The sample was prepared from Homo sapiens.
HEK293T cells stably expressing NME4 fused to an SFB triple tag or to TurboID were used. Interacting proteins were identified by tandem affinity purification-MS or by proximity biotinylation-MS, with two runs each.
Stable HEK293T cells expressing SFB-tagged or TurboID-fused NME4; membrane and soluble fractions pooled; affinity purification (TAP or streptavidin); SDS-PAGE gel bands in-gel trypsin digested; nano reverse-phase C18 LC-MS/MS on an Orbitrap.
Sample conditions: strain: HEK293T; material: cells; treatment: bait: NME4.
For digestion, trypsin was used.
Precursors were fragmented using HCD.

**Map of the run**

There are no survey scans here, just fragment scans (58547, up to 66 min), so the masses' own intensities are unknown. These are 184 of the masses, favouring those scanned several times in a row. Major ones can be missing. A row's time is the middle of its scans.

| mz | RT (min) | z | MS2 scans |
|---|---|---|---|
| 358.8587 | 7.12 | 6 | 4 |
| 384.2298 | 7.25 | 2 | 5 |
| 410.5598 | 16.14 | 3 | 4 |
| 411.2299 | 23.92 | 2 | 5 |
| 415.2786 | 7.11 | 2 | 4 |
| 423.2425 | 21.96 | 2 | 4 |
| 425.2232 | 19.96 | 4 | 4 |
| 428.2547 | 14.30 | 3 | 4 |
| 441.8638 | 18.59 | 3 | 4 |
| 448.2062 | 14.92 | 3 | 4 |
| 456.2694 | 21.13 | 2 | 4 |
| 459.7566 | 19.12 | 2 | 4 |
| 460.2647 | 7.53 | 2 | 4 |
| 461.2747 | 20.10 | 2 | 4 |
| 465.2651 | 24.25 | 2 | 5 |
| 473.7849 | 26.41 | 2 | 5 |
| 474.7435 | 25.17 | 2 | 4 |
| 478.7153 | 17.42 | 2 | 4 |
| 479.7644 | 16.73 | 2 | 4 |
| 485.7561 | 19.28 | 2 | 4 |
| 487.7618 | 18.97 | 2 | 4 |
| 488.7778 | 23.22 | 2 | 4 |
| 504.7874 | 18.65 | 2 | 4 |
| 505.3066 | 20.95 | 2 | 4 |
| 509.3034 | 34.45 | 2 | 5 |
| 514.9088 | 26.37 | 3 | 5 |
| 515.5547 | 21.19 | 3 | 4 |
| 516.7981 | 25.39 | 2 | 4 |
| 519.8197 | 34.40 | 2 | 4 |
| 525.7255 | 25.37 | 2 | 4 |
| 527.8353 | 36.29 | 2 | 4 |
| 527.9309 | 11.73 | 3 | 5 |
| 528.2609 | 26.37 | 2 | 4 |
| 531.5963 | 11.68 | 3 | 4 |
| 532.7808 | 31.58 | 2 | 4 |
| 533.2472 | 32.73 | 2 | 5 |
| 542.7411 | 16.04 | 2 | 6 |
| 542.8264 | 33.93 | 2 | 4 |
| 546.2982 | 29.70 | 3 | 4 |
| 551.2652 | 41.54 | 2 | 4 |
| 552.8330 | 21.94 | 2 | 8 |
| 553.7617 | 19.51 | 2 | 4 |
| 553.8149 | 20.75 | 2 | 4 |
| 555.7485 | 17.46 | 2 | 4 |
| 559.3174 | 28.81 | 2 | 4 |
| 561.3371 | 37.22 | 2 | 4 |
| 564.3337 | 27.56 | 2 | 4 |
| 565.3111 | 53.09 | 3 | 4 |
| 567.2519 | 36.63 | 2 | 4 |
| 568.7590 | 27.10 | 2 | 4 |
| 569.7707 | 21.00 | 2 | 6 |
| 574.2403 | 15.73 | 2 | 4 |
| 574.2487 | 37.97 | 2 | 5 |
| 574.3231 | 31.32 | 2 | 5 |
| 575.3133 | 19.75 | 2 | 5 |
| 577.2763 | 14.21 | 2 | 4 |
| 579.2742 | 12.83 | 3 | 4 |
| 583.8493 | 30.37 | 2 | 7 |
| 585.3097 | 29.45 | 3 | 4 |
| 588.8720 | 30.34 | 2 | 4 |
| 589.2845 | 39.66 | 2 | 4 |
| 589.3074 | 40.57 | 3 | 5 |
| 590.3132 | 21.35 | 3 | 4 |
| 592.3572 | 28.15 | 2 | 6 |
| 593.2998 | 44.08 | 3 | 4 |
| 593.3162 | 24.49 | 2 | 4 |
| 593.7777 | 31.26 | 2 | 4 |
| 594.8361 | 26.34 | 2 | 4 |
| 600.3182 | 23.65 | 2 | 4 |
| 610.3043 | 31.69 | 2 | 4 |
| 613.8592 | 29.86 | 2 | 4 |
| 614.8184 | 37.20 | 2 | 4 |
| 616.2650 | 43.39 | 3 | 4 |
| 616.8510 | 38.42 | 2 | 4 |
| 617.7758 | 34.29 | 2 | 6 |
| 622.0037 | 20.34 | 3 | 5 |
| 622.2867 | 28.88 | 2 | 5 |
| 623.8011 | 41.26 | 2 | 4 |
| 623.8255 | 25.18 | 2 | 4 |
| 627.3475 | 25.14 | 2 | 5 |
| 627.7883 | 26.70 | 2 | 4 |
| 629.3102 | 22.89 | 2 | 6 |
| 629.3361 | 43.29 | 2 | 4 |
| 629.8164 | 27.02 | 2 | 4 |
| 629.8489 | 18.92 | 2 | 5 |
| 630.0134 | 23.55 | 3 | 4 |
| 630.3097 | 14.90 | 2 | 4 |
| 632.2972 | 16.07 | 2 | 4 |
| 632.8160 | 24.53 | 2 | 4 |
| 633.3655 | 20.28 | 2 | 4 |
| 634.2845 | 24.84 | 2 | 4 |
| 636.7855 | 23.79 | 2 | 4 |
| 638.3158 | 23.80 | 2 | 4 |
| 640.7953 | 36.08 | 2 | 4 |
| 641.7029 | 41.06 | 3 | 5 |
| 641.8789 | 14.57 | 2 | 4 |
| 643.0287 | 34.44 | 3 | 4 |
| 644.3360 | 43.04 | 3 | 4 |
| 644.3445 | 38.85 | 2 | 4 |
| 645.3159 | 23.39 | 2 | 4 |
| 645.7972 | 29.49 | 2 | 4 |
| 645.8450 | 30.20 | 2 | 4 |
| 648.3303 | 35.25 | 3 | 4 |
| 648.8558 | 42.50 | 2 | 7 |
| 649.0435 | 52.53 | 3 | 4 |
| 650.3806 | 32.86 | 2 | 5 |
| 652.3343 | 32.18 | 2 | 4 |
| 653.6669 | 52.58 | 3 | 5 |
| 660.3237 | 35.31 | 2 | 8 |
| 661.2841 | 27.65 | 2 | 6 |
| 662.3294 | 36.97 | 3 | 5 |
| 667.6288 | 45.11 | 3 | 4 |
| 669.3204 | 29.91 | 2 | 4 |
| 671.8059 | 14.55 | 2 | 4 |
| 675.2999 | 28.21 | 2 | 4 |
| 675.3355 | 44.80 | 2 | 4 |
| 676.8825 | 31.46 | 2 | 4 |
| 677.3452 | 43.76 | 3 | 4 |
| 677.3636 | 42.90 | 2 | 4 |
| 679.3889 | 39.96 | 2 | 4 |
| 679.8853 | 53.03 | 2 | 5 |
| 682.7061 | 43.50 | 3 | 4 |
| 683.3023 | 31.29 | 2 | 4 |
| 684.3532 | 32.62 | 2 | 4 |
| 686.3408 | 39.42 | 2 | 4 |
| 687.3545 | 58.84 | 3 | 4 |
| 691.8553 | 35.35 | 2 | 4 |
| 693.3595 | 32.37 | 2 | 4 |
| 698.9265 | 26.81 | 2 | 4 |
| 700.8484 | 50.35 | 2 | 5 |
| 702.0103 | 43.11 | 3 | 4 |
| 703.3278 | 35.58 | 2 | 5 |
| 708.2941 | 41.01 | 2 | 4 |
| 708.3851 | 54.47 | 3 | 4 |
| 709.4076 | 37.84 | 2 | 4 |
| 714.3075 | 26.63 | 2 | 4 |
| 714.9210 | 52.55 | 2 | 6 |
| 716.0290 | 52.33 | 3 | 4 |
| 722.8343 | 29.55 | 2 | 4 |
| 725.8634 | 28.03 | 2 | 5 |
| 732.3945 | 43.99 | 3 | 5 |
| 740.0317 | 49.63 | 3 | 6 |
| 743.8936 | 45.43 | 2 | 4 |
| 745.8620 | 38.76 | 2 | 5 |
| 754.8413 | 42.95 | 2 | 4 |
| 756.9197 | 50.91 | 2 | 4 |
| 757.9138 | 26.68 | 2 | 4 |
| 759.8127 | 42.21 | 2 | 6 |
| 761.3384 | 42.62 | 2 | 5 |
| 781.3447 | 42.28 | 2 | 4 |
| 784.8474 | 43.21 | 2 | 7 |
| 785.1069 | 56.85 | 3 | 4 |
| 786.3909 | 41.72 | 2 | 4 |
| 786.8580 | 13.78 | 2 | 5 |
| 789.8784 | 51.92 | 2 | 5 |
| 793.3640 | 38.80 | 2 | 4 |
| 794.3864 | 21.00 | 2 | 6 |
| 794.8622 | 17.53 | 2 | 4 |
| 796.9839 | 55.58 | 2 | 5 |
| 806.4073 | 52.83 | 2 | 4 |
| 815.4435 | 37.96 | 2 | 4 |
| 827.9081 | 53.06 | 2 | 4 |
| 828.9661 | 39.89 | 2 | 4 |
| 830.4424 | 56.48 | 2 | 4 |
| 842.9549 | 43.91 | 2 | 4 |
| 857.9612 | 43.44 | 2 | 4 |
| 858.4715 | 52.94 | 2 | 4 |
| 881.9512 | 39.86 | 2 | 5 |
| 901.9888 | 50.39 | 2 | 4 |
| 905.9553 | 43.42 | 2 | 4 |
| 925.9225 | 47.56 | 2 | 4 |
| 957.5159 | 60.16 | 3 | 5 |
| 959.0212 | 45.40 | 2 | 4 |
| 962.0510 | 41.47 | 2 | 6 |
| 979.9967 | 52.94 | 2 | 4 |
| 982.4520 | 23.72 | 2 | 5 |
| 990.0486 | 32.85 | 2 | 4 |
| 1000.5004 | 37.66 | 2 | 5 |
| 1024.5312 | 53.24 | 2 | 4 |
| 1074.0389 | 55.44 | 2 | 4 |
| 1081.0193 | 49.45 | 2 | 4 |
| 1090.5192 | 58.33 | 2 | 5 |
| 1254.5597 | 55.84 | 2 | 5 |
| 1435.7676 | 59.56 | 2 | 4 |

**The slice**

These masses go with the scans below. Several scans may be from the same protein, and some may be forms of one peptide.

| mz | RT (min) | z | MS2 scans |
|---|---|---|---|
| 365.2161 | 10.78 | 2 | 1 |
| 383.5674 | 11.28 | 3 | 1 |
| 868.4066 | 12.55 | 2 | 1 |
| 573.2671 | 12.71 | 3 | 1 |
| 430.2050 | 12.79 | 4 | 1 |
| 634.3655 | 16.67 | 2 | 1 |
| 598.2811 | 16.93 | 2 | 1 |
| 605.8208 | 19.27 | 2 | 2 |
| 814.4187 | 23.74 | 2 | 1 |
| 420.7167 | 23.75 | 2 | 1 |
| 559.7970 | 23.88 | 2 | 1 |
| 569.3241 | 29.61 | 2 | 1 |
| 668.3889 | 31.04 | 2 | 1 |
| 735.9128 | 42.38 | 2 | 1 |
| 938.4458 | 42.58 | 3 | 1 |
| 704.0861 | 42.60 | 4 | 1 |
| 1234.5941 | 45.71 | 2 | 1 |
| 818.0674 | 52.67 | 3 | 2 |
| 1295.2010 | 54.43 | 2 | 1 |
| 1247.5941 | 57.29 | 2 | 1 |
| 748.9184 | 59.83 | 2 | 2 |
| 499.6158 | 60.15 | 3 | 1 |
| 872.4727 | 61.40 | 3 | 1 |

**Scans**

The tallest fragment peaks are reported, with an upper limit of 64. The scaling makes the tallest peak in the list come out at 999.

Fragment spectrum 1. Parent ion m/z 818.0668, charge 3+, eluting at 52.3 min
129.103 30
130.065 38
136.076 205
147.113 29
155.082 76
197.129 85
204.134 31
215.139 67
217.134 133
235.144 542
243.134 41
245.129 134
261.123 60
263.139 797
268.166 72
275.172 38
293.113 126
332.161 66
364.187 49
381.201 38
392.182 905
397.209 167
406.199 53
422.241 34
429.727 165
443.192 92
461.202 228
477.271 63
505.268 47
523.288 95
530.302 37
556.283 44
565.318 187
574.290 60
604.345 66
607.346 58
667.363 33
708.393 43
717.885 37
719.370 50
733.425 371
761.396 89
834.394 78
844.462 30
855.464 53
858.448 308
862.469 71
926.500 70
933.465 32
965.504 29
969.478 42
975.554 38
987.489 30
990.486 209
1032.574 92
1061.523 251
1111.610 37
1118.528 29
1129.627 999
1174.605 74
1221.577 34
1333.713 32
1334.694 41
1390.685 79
Leading candidate: LGSSDILNYSGNLMEPPFQNQK
Assignment confidence: 0.90
Ions assigned: y1-18 at 129.103; Imm-Y at 136.076; y1 at 147.113; y2 at 275.172; y6^2+ at 381.201; y7^2+ at 429.727; y6 at 761.396; y7 at 858.448; y8-18 at 969.478; y8 at 987.489; y9 at 1118.528; b12 at 1221.577

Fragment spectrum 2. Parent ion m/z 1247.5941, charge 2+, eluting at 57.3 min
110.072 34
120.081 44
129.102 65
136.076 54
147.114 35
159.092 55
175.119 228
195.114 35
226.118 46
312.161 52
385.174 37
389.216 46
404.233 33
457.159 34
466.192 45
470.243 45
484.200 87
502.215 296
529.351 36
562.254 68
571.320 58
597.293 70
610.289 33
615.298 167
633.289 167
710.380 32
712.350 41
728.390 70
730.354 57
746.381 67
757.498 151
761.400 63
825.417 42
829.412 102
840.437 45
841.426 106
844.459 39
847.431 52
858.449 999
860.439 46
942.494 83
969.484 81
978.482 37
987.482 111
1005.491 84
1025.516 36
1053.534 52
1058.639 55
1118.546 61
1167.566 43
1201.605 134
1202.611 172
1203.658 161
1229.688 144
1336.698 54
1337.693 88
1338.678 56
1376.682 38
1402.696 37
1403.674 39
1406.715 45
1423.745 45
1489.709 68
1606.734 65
Against scan 1, this peptide measures about 42.00 Da heavier. Recurring here: that scan's y1, y6, y7, y8 and y9.
Leading candidate: (+42.01)-LGSSDILNYSGNLMEPPFQNQK
Assignment confidence: 0.80
Ions assigned: Imm-F at 120.081; y1-18 at 129.102; Imm-Y at 136.076; y1 at 147.114; b2-18 at 195.114; y3 at 389.216; internal PPFQ at 470.243; b5-18 at 484.200; b5 at 502.215; b6-18 at 597.293; b6 at 615.298; b7-18 at 710.380; internal PPFQNQ at 712.350; b7 at 728.390; y6 at 761.400; y7-17 at 841.426; y7 at 858.449; y8-18 at 969.484; y8 at 987.482; b9 at 1005.491; y9 at 1118.546; b13 at 1376.682; y12 at 1402.696; y13 at 1489.709

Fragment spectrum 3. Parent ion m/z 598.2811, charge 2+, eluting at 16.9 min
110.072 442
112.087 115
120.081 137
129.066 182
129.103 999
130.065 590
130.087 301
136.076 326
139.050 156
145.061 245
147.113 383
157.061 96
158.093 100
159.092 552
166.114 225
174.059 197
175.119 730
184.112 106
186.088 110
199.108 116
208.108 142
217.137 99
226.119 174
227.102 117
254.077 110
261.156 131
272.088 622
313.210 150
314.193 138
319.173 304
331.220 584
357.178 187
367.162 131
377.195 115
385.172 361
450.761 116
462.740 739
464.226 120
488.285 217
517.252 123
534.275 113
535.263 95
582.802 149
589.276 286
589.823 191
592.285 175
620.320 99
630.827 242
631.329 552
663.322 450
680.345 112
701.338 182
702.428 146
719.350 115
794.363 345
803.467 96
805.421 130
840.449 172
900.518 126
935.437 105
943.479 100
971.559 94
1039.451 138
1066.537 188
Leading candidate: (+42.01)-GGDLMAYDRR
Assignment confidence: 0.80
Ions assigned: Imm-R-17 at 112.087; a2 at 129.066; Imm-Y at 136.076; b2-18 at 139.050; b2 at 157.061; y1-17 at 158.093; y1 at 175.119; b3-18 at 254.077; b3 at 272.088; y2-18 at 313.210; y2-17 at 314.193; y2 at 331.220; a4 at 357.178; b4-18 at 367.162; b4 at 385.172; y7^2+ at 462.740; precursor-18^2+ at 589.276; y4-17 at 592.285; y5-17 at 663.322; y5 at 680.345; y6-17 at 794.363

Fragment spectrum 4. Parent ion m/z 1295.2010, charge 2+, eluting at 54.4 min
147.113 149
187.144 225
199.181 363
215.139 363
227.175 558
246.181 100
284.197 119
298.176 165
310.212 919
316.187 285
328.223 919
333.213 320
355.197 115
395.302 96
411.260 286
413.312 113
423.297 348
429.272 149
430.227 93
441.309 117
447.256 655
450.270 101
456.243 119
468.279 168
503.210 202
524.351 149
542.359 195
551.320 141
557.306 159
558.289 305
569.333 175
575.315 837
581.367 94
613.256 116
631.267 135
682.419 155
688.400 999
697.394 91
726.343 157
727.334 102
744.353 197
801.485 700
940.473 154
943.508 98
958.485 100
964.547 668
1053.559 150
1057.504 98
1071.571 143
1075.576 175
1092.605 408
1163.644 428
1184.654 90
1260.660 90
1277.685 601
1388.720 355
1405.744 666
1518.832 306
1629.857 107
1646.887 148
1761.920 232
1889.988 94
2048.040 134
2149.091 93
Leading candidate: IITITGTQDQIQNAQYLLQNSVK
Assignment confidence: 0.99
Ions assigned: y1 at 147.113; internal IT-28 at 187.144; a2 at 199.181; internal IT at 215.139; b2 at 227.175; y2 at 246.181; b3-18 at 310.212; y3-17 at 316.187; b3 at 328.223; y3 at 333.213; a4 at 413.312; b4-18 at 423.297; internal ITIT at 429.272; y4-17 at 430.227; b4 at 441.309; y4 at 447.256; b5 at 542.359; y5-18 at 557.306; y5-17 at 558.289; y5 at 575.315; b6-18 at 581.367; b7-18 at 682.419; y6 at 688.400; y7 at 801.485; b9 at 943.508; y8 at 964.547; b10-18 at 1053.559; b10 at 1071.571; y9-17 at 1075.576; y9 at 1092.605; y10 at 1163.644; b11 at 1184.654; y11-17 at 1260.660; y11 at 1277.685; y12-17 at 1388.720; y12 at 1405.744; y13 at 1518.832; y14-17 at 1629.857; y14 at 1646.887; y15 at 1761.920; y16 at 1889.988; y18 at 2048.040; y19 at 2149.091

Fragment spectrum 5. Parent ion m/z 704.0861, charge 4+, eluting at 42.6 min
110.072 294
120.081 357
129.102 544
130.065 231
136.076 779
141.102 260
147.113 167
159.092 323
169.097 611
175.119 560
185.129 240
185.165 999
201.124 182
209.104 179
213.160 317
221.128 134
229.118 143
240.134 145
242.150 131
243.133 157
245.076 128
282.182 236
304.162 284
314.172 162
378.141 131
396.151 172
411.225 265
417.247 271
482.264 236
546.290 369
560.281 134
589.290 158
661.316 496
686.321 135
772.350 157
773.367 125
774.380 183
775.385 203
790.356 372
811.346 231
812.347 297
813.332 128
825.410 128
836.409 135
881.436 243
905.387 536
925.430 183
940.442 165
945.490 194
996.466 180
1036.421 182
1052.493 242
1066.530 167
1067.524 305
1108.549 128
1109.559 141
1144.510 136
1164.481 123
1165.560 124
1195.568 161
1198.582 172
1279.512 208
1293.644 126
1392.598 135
Leading candidate: LVEEHLDSEIQKLDQMDEDELER
Assignment confidence: 0.99
Ions assigned: Imm-H at 110.072; y1 at 175.119; a2 at 185.165; internal VE-28 at 201.124; b2 at 213.160; internal VE at 229.118; internal IQ at 242.150; internal EI at 243.133; internal DE at 245.076; y2 at 304.162; internal EEH-18 at 378.141; internal EEH at 396.151; y3 at 417.247; y4 at 546.290; y5 at 661.316; y6-18 at 772.350; y6 at 790.356; b7 at 836.409; y7 at 905.387; y8 at 1036.421; b9 at 1052.493; y9 at 1164.481; b10 at 1165.560; y10 at 1279.512; b11 at 1293.644; y11 at 1392.598

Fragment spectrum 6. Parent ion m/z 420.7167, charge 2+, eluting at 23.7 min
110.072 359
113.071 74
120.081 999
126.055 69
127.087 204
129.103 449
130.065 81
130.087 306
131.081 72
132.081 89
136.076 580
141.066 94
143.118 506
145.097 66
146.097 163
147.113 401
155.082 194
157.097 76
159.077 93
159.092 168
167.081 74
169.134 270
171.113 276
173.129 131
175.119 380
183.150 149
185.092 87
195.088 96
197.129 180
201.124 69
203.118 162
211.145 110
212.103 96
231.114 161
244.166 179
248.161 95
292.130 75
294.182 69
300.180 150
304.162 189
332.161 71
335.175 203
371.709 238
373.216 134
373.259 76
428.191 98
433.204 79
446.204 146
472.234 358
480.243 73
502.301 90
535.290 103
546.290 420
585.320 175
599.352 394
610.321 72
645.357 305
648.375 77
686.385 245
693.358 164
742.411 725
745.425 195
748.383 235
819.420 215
Leading candidate: (+26.02)-FGTNFTK
Assignment confidence: 0.40
Ions assigned: Imm-F at 120.081; y1-18 at 129.103; y1-17 at 130.087; a1 at 146.097; y1 at 147.113; a2 at 203.118; b2 at 231.114; y2 at 248.161; a3 at 304.162; b3 at 332.161; b4-18 at 428.191; b4 at 446.204; y5 at 610.321

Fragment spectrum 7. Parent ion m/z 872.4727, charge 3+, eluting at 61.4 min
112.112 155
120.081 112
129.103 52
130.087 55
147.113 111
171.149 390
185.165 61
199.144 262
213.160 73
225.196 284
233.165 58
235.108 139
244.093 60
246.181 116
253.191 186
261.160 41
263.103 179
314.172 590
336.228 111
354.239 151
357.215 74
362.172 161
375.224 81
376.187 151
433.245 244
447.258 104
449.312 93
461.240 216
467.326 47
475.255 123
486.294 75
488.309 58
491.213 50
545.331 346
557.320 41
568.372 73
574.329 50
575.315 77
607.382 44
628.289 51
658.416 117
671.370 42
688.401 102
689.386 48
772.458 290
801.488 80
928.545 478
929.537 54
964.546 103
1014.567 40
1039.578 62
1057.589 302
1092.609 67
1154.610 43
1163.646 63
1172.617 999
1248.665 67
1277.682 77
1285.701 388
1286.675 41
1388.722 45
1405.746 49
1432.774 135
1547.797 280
Relative to scan 4, this peptide measures about 26.01 Da heavier. Shared peaks include that scan's y5, y6, y7, y8, y9, y10, y11 and y12. Shifted by that mass: that scan's b2 to 253.191, b3 to 354.239, b4 to 467.326, b5 to 568.372.
Leading candidate: (+26.02)-IITITGTQDQIQNAQYLLQNSVK
Assignment confidence: 0.90
Ions assigned: a1 at 112.112; y1-18 at 129.103; y1-17 at 130.087; y1 at 147.113; a2 at 225.196; y2 at 246.181; b2 at 253.191; b3-18 at 336.228; b3 at 354.239; y4 at 447.258; b4-18 at 449.312; b4 at 467.326; b5 at 568.372; y5 at 575.315; b6-18 at 607.382; y6-17 at 671.370; y6 at 688.401; y7 at 801.488; y8 at 964.546; y9 at 1092.609; y10 at 1163.646; y11 at 1277.682; y12-17 at 1388.722; y12 at 1405.746

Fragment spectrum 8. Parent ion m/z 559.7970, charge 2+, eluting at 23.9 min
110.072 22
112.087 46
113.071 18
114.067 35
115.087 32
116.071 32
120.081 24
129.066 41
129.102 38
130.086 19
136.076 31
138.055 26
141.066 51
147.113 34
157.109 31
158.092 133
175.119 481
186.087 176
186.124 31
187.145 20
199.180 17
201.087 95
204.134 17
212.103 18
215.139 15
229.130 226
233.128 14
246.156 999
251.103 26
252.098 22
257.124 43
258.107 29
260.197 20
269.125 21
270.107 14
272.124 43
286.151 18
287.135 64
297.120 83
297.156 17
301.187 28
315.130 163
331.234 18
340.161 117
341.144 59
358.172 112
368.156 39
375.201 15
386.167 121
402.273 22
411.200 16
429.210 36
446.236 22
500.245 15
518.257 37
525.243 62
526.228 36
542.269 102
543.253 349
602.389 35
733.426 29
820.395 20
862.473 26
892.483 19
Leading candidate: AGQEMSLAALK
Assignment confidence: 0.90
Ions assigned: b2 at 129.066; y1-18 at 129.102; y1-17 at 130.086; y1 at 147.113; a3 at 229.130; b3 at 257.124; y2 at 260.197; y3 at 331.234; a4 at 358.172; b4-18 at 368.156; b4 at 386.167; y4 at 402.273; y6 at 602.389; y7 at 733.426; y8 at 862.473

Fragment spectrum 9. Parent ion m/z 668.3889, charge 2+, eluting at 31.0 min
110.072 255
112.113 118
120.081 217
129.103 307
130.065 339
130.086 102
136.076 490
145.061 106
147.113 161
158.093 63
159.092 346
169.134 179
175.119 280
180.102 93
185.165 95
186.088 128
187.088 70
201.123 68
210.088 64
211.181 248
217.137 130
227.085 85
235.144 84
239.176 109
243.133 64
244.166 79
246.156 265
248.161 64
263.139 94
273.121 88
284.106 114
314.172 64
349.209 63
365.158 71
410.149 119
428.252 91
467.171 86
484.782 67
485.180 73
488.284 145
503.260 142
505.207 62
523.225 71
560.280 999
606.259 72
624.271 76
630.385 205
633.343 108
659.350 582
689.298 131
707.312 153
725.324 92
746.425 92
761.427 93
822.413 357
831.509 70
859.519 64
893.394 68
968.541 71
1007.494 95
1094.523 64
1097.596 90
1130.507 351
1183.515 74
Leading candidate: (+26.02)-VLEHQLLQTTK
Assignment confidence: 0.65
Ions assigned: Imm-H at 110.072; y1-18 at 129.103; y1-17 at 130.086; y1 at 147.113; a2 at 211.181; b2 at 239.176; y2 at 248.161; y3 at 349.209; y8^2+ at 484.782; b5 at 633.343; b6 at 746.425; y9 at 1097.596

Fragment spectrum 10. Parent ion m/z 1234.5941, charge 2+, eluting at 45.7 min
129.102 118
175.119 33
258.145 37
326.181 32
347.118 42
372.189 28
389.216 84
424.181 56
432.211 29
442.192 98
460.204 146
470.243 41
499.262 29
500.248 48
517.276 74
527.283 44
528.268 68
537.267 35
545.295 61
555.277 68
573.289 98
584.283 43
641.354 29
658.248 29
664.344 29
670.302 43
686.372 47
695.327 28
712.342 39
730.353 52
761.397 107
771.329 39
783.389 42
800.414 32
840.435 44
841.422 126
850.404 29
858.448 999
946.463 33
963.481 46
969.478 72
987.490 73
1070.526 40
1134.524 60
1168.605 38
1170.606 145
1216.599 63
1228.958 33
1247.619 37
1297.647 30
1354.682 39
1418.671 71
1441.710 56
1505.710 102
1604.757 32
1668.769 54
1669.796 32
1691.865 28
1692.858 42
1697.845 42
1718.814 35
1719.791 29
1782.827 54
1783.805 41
Compared with scan 1, the neutral mass is about 16.00 Da heavier. Shared peaks include scan 1's y6, y7 and y8. Moved by the same mass: scan 1's y9 to 1134.524.
Leading candidate: LGSSDILNYSGNLM(+15.99)EPPFQNQK
Assignment confidence: 0.99
Ions assigned: y1-18 at 129.102; b3 at 258.145; internal GSSD at 347.118; y3-17 at 372.189; y3 at 389.216; a5 at 432.211; b5-18 at 442.192; b5 at 460.204; internal PPFQ at 470.243; y4-18 at 499.262; y4-17 at 500.248; y4 at 517.276; a6 at 545.295; b6-18 at 555.277; b6 at 573.289; internal PPFQN at 584.283; y5 at 664.344; b7 at 686.372; internal PPFQNQ at 712.342; y6 at 761.397; b8-17 at 783.389; b8 at 800.414; y7-17 at 841.422; y7 at 858.448; b9-17 at 946.463; b9 at 963.481; y8-18 at 969.478; y8 at 987.490; y9-64 at 1070.526; y9 at 1134.524; y10 at 1247.619; y12-64 at 1354.682; y12 at 1418.671; y13-64 at 1441.710; y13 at 1505.710; y14 at 1668.769; y15-64 at 1718.814; y15 at 1782.827

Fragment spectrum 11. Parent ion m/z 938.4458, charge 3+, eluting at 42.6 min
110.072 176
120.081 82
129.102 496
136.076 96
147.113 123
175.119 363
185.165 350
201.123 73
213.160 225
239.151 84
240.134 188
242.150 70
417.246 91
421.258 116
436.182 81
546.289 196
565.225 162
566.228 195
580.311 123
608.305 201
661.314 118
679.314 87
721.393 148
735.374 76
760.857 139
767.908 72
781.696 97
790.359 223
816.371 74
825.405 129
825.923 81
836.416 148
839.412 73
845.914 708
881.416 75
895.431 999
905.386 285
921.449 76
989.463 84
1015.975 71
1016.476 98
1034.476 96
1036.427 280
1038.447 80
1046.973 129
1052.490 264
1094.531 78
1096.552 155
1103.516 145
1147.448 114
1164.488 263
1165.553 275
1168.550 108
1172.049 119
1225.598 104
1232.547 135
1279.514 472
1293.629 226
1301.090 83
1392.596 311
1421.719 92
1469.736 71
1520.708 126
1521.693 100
The same neutral mass as scan 5, in a different charge state and at about the same time. Recurring here: scan 5's y4, y5, y6, y7, y8, y9, y10 and y11.
Leading candidate: LVEEHLDSEIQKLDQMDEDELER
Assignment confidence: 0.99
Ions assigned: Imm-H at 110.072; y1 at 175.119; a2 at 185.165; b2 at 213.160; internal IQ at 242.150; y3 at 417.246; y4 at 546.289; a5 at 580.311; b5 at 608.305; y5 at 661.314; b6 at 721.393; y12^2+ at 760.857; b13^2+ at 767.908; y6 at 790.359; y13-17^2+ at 816.371; b7 at 836.416; y14^2+ at 881.416; y7 at 905.386; y16^2+ at 989.463; b9-18 at 1034.476; y8 at 1036.427; y17^2+ at 1046.973; b9 at 1052.490; y18^2+ at 1103.516; y9 at 1164.488; y19^2+ at 1172.049; y10 at 1279.514; b11 at 1293.629; y21^2+ at 1301.090; y11 at 1392.596; b12 at 1421.719

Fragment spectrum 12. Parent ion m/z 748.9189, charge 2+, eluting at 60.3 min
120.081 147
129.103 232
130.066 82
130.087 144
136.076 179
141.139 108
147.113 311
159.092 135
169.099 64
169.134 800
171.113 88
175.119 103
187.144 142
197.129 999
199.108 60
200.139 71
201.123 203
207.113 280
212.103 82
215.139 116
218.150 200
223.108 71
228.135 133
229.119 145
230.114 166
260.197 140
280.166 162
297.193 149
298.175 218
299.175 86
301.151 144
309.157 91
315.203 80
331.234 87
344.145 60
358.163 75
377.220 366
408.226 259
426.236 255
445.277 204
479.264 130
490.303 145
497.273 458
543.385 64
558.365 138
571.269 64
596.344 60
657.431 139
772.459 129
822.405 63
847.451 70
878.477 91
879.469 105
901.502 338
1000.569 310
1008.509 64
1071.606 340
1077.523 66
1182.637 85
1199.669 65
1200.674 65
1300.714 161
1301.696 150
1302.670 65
Leading candidate: (+26.02)-VATQAVEDVLNIAK
Assignment confidence: 0.85
Ions assigned: y1-18 at 129.103; y1-17 at 130.087; y1 at 147.113; a2 at 169.134; internal AV at 171.113; b2 at 197.129; y2-18 at 200.139; y2-17 at 201.123; internal TQ-18 at 212.103; y2 at 218.150; internal LN at 228.135; internal VE at 229.119; internal TQ at 230.114; b3-18 at 280.166; b3 at 298.175; internal QAV at 299.175; internal ATQ at 301.151; y3 at 331.234; internal VED at 344.145; b4-18 at 408.226; b4 at 426.236; y4 at 445.277; b5-18 at 479.264; b5 at 497.273; y5 at 558.365; b6 at 596.344; y6 at 657.431; y7 at 772.459; b8-18 at 822.405; y8 at 901.502; y9 at 1000.569; y10 at 1071.606; y11-17 at 1182.637; y11 at 1199.669; y11 isotope at 1200.674; y12 at 1300.714

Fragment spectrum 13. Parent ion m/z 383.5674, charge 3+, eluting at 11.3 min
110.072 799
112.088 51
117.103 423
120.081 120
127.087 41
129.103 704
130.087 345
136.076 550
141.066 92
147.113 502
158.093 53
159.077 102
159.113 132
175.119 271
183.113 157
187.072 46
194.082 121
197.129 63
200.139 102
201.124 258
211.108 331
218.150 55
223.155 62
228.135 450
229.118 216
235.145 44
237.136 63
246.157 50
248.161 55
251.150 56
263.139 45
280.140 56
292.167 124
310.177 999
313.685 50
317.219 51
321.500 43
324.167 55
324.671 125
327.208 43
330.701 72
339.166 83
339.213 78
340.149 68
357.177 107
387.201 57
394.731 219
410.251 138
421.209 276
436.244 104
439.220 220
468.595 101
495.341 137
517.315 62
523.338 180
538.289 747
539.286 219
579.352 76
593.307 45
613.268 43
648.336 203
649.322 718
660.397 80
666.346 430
Leading candidate: RVPGLHQLTK
Assignment confidence: 0.99
Ions assigned: Imm-H at 110.072; Imm-R-17 at 112.088; b2-17^2+ at 120.081; y1-18 at 129.103; y1-17 at 130.087; y1 at 147.113; y2 at 248.161; y5^2+ at 313.685; b6^2+ at 330.701; b7^2+ at 394.731; b4 at 410.251; a5 at 495.341; b5 at 523.338; b6 at 660.397

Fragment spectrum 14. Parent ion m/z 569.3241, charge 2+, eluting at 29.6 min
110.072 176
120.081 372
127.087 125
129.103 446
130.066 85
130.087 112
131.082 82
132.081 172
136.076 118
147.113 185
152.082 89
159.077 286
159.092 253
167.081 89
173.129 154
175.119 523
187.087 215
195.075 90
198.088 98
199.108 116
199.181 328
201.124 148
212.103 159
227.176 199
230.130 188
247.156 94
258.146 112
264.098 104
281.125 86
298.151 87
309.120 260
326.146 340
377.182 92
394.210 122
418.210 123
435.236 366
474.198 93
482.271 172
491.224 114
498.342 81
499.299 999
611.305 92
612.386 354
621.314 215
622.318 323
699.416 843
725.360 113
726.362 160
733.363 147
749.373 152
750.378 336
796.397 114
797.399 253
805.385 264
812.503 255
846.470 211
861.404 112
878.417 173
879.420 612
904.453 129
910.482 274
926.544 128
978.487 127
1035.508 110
Leading candidate: (+26.02)-QGNLSLPLNR
Assignment confidence: 0.80
Ions assigned: a1 at 127.087; y1 at 175.119; b2-17 at 195.075; b2 at 212.103; a3 at 298.151; b3-17 at 309.120; b3 at 326.146; y4-17 at 482.271; y4 at 499.299; y5 at 612.386; b6-17 at 622.318; y6 at 699.416; y7 at 812.503; y8 at 926.544

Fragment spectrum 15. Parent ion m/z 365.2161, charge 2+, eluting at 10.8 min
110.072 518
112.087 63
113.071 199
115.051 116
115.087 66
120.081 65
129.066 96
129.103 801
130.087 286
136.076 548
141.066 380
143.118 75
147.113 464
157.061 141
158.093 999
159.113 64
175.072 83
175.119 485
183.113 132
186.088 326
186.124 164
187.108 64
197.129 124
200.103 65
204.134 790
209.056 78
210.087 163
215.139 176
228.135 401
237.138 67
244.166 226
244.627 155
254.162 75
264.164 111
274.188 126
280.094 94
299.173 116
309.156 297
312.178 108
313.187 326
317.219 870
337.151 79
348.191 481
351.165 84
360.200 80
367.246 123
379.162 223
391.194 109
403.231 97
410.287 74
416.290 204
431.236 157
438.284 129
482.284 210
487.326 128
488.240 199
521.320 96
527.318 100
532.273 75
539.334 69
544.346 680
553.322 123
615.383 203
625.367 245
Leading candidate: NAGAVIGK
Assignment confidence: 0.99
Ions assigned: y1-18 at 129.103; y1-17 at 130.087; y1 at 147.113; a2 at 158.093; b2 at 186.088; y2-18 at 186.124; y2-17 at 187.108; internal AGA at 200.103; y2 at 204.134; internal GAV at 228.135; y5^2+ at 244.166; y6-17^2+ at 264.164; internal AGAV at 299.173; y3 at 317.219; y4 at 416.290; y5 at 487.326; y6-17 at 527.318; y6 at 544.346; y7 at 615.383
Probably co-isolated: RPIATAGLHR/3 at m/z 364.55, with y1 at 175.119; b2 at 254.162; y2 at 312.178; b3 at 367.246; b4 at 438.284; y4 at 482.284; b5 at 539.334; y5 at 553.322

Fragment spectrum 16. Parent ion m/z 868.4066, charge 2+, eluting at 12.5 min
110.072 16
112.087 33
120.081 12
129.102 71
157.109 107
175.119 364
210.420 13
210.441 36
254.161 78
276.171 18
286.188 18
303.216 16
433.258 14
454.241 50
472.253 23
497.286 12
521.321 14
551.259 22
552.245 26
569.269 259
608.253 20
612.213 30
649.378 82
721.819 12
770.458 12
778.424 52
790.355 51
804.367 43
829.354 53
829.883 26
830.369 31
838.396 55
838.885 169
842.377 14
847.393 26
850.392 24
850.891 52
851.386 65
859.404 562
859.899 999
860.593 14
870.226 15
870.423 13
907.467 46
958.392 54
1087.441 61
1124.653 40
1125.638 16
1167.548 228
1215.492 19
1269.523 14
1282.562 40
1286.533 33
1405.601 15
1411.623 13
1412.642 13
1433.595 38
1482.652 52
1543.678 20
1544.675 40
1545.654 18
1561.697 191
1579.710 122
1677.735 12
Leading candidate: RPAEDMEEEQAFKR
Assignment confidence: 0.99
Ions assigned: Imm-R-17 at 112.087; Imm-F at 120.081; y1-18 at 157.109; y1 at 175.119; b2 at 254.161; internal FK at 276.171; y2-17 at 286.188; y2 at 303.216; y3-17 at 433.258; b4 at 454.241; y4 at 521.321; b5-18 at 551.259; b5-17 at 552.245; b5 at 569.269; b10^2+ at 608.253; y5 at 649.378; y6 at 778.424; y13^2+ at 790.355; b7 at 829.354; precursor-18^2+ at 859.404; precursor-17^2+ at 859.899; y7 at 907.467; b8 at 958.392; b9 at 1087.441; y9 at 1167.548; b10 at 1215.492; b11-17 at 1269.523; y10 at 1282.562; b11 at 1286.533; a12 at 1405.601; y11 at 1411.623; b12 at 1433.595; y12 at 1482.652; b13-18 at 1543.678; b13-17 at 1544.675; b13 at 1561.697; y13 at 1579.710

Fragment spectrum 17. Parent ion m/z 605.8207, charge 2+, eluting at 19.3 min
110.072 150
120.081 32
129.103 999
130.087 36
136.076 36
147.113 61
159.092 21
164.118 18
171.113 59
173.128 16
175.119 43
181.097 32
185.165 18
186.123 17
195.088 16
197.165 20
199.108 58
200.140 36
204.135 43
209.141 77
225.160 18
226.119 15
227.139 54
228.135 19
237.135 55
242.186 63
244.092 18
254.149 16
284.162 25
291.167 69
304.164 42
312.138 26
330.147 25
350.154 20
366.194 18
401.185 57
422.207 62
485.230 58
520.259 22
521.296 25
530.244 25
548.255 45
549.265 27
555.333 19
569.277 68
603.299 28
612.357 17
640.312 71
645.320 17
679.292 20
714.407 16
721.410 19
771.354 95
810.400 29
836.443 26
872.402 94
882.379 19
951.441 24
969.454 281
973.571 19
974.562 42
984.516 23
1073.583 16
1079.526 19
Leading candidate: LKPTMAFMSGK
Assignment confidence: 0.99
Ions assigned: Imm-F at 120.081; y1-18 at 129.103; y1-17 at 130.087; y1 at 147.113; y2-18 at 186.123; y2 at 204.135; b2-17 at 225.160; b2 at 242.186; y3 at 291.167; internal PTM-18 at 312.138; internal PTM at 330.147; internal MAF at 350.154; internal PTMA at 401.185; y4 at 422.207; y9^2+ at 485.230; internal PTMAF at 548.255; y5 at 569.277; y6 at 640.312; internal PTMAFM at 679.292; y7 at 771.354; y8 at 872.402; y9-18 at 951.441; y9 at 969.454

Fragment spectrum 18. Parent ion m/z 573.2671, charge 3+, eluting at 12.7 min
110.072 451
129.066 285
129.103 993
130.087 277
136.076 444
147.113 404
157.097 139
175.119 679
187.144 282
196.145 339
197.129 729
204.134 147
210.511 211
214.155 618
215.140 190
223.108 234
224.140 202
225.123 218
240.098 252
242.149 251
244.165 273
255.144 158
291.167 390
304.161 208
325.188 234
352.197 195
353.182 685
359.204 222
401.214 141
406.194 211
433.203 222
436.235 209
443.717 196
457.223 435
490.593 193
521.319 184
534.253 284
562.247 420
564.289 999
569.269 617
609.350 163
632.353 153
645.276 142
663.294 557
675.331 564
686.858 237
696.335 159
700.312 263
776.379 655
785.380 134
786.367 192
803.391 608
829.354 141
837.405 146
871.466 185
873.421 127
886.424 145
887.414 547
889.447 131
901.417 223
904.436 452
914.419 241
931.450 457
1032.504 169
Leading candidate: RPAEDMEEE(-18.01)QAFKR
Assignment confidence: 0.20
Runners-up: RPAEDMEE(-18.01)EQAFKR (0.20)
The site of the modification is ambiguous.
Ions assigned (best match): y1 at 175.119; y5^2+ at 325.188; b4-18 at 436.235; y4 at 521.319; b5 at 569.269; y5-17 at 632.353; b6 at 700.312; b7 at 829.354; y7 at 889.447

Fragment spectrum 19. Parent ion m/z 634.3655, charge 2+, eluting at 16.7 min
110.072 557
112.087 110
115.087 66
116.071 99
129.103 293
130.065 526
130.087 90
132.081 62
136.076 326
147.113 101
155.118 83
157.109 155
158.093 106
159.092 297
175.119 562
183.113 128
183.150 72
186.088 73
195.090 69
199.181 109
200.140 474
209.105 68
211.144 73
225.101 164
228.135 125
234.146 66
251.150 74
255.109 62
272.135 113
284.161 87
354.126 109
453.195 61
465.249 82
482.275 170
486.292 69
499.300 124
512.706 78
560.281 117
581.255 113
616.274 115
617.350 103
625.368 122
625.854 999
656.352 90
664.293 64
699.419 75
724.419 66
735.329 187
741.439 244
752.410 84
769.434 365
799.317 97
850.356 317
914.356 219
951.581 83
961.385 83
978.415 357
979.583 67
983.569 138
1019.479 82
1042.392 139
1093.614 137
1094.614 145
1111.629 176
Leading candidate: RQGNLSLPLNR
Assignment confidence: 0.99
Ions assigned: Imm-R-17 at 112.087; y1-18 at 157.109; y1-17 at 158.093; y1 at 175.119; y2-17 at 272.135; y4-17 at 482.275; y4 at 499.300; precursor-18^2+ at 625.368; precursor-17^2+ at 625.854; b6 at 656.352; y6 at 699.419; a7 at 741.439; b7-17 at 752.410; b7 at 769.434; a9 at 951.581; b9 at 979.583; y9 at 983.569; b10 at 1093.614; y10-17 at 1094.614; y10 at 1111.629

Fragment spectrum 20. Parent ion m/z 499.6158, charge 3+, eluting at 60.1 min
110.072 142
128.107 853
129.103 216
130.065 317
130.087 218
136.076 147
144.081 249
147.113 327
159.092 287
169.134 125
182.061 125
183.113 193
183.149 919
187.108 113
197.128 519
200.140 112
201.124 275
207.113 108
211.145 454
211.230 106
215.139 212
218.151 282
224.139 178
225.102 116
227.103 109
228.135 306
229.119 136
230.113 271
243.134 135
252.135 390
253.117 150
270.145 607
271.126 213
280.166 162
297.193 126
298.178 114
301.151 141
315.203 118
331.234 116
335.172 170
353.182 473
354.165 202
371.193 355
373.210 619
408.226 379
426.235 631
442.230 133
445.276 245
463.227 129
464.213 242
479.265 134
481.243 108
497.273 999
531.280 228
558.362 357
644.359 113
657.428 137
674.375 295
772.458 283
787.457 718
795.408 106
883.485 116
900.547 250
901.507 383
The same neutral mass as scan 12, in a different charge state and at about the same time. The peaks in common include that scan's y1, y2, y3, y4, y5, y6, y7 and y8.
Leading candidate: (+26.02)-VATQAVEDVLNIAK
Assignment confidence: 0.90
Ions assigned: y1-18 at 129.103; y1-17 at 130.087; y1 at 147.113; a2 at 169.134; b2 at 197.128; y2-18 at 200.140; y2-17 at 201.124; y2 at 218.151; b3-18 at 280.166; b3 at 298.178; internal ATQ at 301.151; y3 at 331.234; b4-18 at 408.226; b4 at 426.235; internal DVLN at 442.230; y4 at 445.276; b5-18 at 479.265; b5 at 497.273; y5 at 558.362; y6 at 657.428; y7 at 772.458; y8-18 at 883.485; y8 at 901.507

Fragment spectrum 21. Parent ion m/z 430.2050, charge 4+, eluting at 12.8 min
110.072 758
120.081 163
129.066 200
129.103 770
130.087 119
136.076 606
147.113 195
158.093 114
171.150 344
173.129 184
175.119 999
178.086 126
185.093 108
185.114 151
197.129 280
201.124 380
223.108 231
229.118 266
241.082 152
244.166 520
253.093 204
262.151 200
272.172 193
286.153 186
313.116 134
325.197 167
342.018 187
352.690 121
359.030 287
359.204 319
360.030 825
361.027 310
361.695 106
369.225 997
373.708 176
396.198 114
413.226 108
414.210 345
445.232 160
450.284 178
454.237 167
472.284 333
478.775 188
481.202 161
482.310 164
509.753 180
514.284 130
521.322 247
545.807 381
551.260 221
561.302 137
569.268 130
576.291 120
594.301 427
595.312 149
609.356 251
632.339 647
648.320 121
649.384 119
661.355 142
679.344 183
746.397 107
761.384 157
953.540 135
Leading candidate: RPAEDMEE(-18.01)EQAFKR
Assignment confidence: 0.50
Runners-up: RPAEDMEEE(-18.01)QAFKR (0.35)
The site of the modification is ambiguous.
Ions assigned (best match): Imm-F at 120.081; y1-17 at 158.093; y1 at 175.119; b3 at 325.197; y7^2+ at 445.232; y3 at 450.284; b4 at 454.237; y8^2+ at 509.753; y4 at 521.322; b5-18 at 551.260; b5 at 569.268; y5 at 649.384; y6-17 at 761.384

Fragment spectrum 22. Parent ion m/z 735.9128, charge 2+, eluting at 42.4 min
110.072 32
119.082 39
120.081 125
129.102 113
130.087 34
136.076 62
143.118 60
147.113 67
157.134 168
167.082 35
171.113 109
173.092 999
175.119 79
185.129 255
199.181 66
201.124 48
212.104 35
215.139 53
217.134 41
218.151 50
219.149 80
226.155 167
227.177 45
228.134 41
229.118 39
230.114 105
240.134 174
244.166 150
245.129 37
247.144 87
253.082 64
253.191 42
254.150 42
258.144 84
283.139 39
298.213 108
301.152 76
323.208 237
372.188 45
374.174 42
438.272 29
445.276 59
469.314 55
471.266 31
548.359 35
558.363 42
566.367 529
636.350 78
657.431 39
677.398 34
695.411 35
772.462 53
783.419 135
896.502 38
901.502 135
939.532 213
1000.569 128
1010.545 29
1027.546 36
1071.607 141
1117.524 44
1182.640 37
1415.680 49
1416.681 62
Relative to scan 12, the neutral mass is about 26.01 Da lighter. Shared peaks include that scan's y2, y4, y5, y6, y7, y8, y9 and y10. Shifted by that mass: that scan's b2 to 171.113.
Leading candidate: VATQAVEDVLNIAK
Assignment confidence: 0.99
Ions assigned: y1-18 at 129.102; y1-17 at 130.087; a2 at 143.118; y1 at 147.113; b2 at 171.113; y2-17 at 201.124; y2 at 218.151; a3 at 244.166; b3-18 at 254.150; y4 at 445.276; y5 at 558.363; y6 at 657.431; y7 at 772.462; y8 at 901.502; y9 at 1000.569; y10 at 1071.607; y11-17 at 1182.640

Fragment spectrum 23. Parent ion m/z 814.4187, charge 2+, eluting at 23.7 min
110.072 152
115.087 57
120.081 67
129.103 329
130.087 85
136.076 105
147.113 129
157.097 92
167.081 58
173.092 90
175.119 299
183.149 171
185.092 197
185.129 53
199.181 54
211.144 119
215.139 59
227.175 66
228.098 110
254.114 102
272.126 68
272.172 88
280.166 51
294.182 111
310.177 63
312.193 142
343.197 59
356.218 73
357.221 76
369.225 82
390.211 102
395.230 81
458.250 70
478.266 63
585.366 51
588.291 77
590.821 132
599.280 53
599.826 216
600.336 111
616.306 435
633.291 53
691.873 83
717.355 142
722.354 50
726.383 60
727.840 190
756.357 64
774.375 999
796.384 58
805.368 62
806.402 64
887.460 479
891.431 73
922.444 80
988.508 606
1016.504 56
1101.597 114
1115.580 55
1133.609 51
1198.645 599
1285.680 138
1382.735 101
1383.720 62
Leading candidate: ASSPSPLTIGTPESQR
Assignment confidence: 0.99
Ions assigned: internal SP-28 at 157.097; internal SP-18 at 167.081; y1 at 175.119; internal PL-28 at 183.149; internal SP at 185.092; internal PL at 211.144; internal LT at 215.139; b3-18 at 228.098; internal SSP-18 at 254.114; internal SSP at 272.126; internal PLT-18 at 294.182; internal PLT at 312.193; y3 at 390.211; internal PSPL at 395.230; y11-18^2+ at 590.821; y5-17 at 599.280; y11^2+ at 599.826; y5 at 616.306; y13^2+ at 691.873; y6 at 717.355; y14-18^2+ at 726.383; y7 at 774.375; y8 at 887.460; y9 at 988.508; y10 at 1101.597; y11 at 1198.645; y12 at 1285.680; y13 at 1382.735

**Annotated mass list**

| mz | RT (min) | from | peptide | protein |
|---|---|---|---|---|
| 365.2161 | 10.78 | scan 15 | NAGAVIGK | HNRNPK |
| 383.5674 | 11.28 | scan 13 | RVPGLHQLTK | RPP25L |
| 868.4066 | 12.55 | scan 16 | RPAEDMEEEQAFKR | HNRNPK |
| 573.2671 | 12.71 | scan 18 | RPAEDMEEE(-18.01)QAFKR (only a guess) | HNRNPK, if the peptide is right |
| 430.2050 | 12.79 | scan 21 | RPAEDMEE(-18.01)EQAFKR (site uncertain) | HNRNPK |
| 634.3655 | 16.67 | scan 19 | RQGNLSLPLNR | NADK2 |
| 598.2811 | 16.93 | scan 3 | (+42.01)-GGDLMAYDRR (uncertain) | HNRNPK, if the peptide is right |
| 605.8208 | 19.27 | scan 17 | LKPTMAFMSGK | HSDL2 |
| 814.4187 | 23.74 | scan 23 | ASSPSPLTIGTPESQR | DCP1A |
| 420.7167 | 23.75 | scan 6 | (+26.02)-FGTNFTK (only a guess) | TXNDC9, if the peptide is right |
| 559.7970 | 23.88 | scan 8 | AGQEMSLAALK | DCP1A |
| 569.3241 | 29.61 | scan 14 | (+26.02)-QGNLSLPLNR (uncertain) | NADK2, if the peptide is right |
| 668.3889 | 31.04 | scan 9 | (+26.02)-VLEHQLLQTTK (uncertain) | TXNDC9, if the peptide is right |
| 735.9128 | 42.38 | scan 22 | VATQAVEDVLNIAK | NADK2 |
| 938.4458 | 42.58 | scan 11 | LVEEHLDSEIQKLDQMDEDELER | TXNDC9 |
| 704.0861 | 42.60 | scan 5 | LVEEHLDSEIQKLDQMDEDELER | TXNDC9 |
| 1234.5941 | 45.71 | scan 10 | LGSSDILNYSGNLM(+15.99)EPPFQNQK | TXNDC9 |
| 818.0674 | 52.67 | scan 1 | LGSSDILNYSGNLMEPPFQNQK | TXNDC9 |
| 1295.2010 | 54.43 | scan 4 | IITITGTQDQIQNAQYLLQNSVK | HNRNPK |
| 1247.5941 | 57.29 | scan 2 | (+42.01)-LGSSDILNYSGNLMEPPFQNQK (uncertain) | TXNDC9, if the peptide is right |
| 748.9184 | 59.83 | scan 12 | (+26.02)-VATQAVEDVLNIAK | NADK2 |
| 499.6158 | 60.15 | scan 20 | (+26.02)-VATQAVEDVLNIAK | NADK2 |
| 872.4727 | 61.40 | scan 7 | (+26.02)-IITITGTQDQIQNAQYLLQNSVK | HNRNPK |

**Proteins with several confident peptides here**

- Scans 1, 5, 10 and 11: 2 peptides of Thioredoxin domain-containing protein 9 (TXNDC9, O14530). These scans cover residues 24-46 and 179-200 of its 226 residues. Scans 2, 6 and 9 may belong here too.
- Scans 4, 7, 15, 16 and 21: 3 peptides of Heterogeneous nuclear ribonucleoprotein K (HNRNPK, P61978). These scans cover residues 22-35, 53-60 and 434-456 of its 463 residues. Scans 3 and 18 may belong here too.
- Scans 8 and 23: 2 peptides of mRNA-decapping enzyme 1A (DCP1A, Q9NPI6). These scans cover residues 7-17 and 521-536 of its 582 residues.
- Scans 12, 19, 20 and 22: 2 peptides of NAD kinase 2, mitochondrial (NADK2, Q4G0N4). These scans cover residues 326-350 of its 442 residues. Scan 14 may belong here too.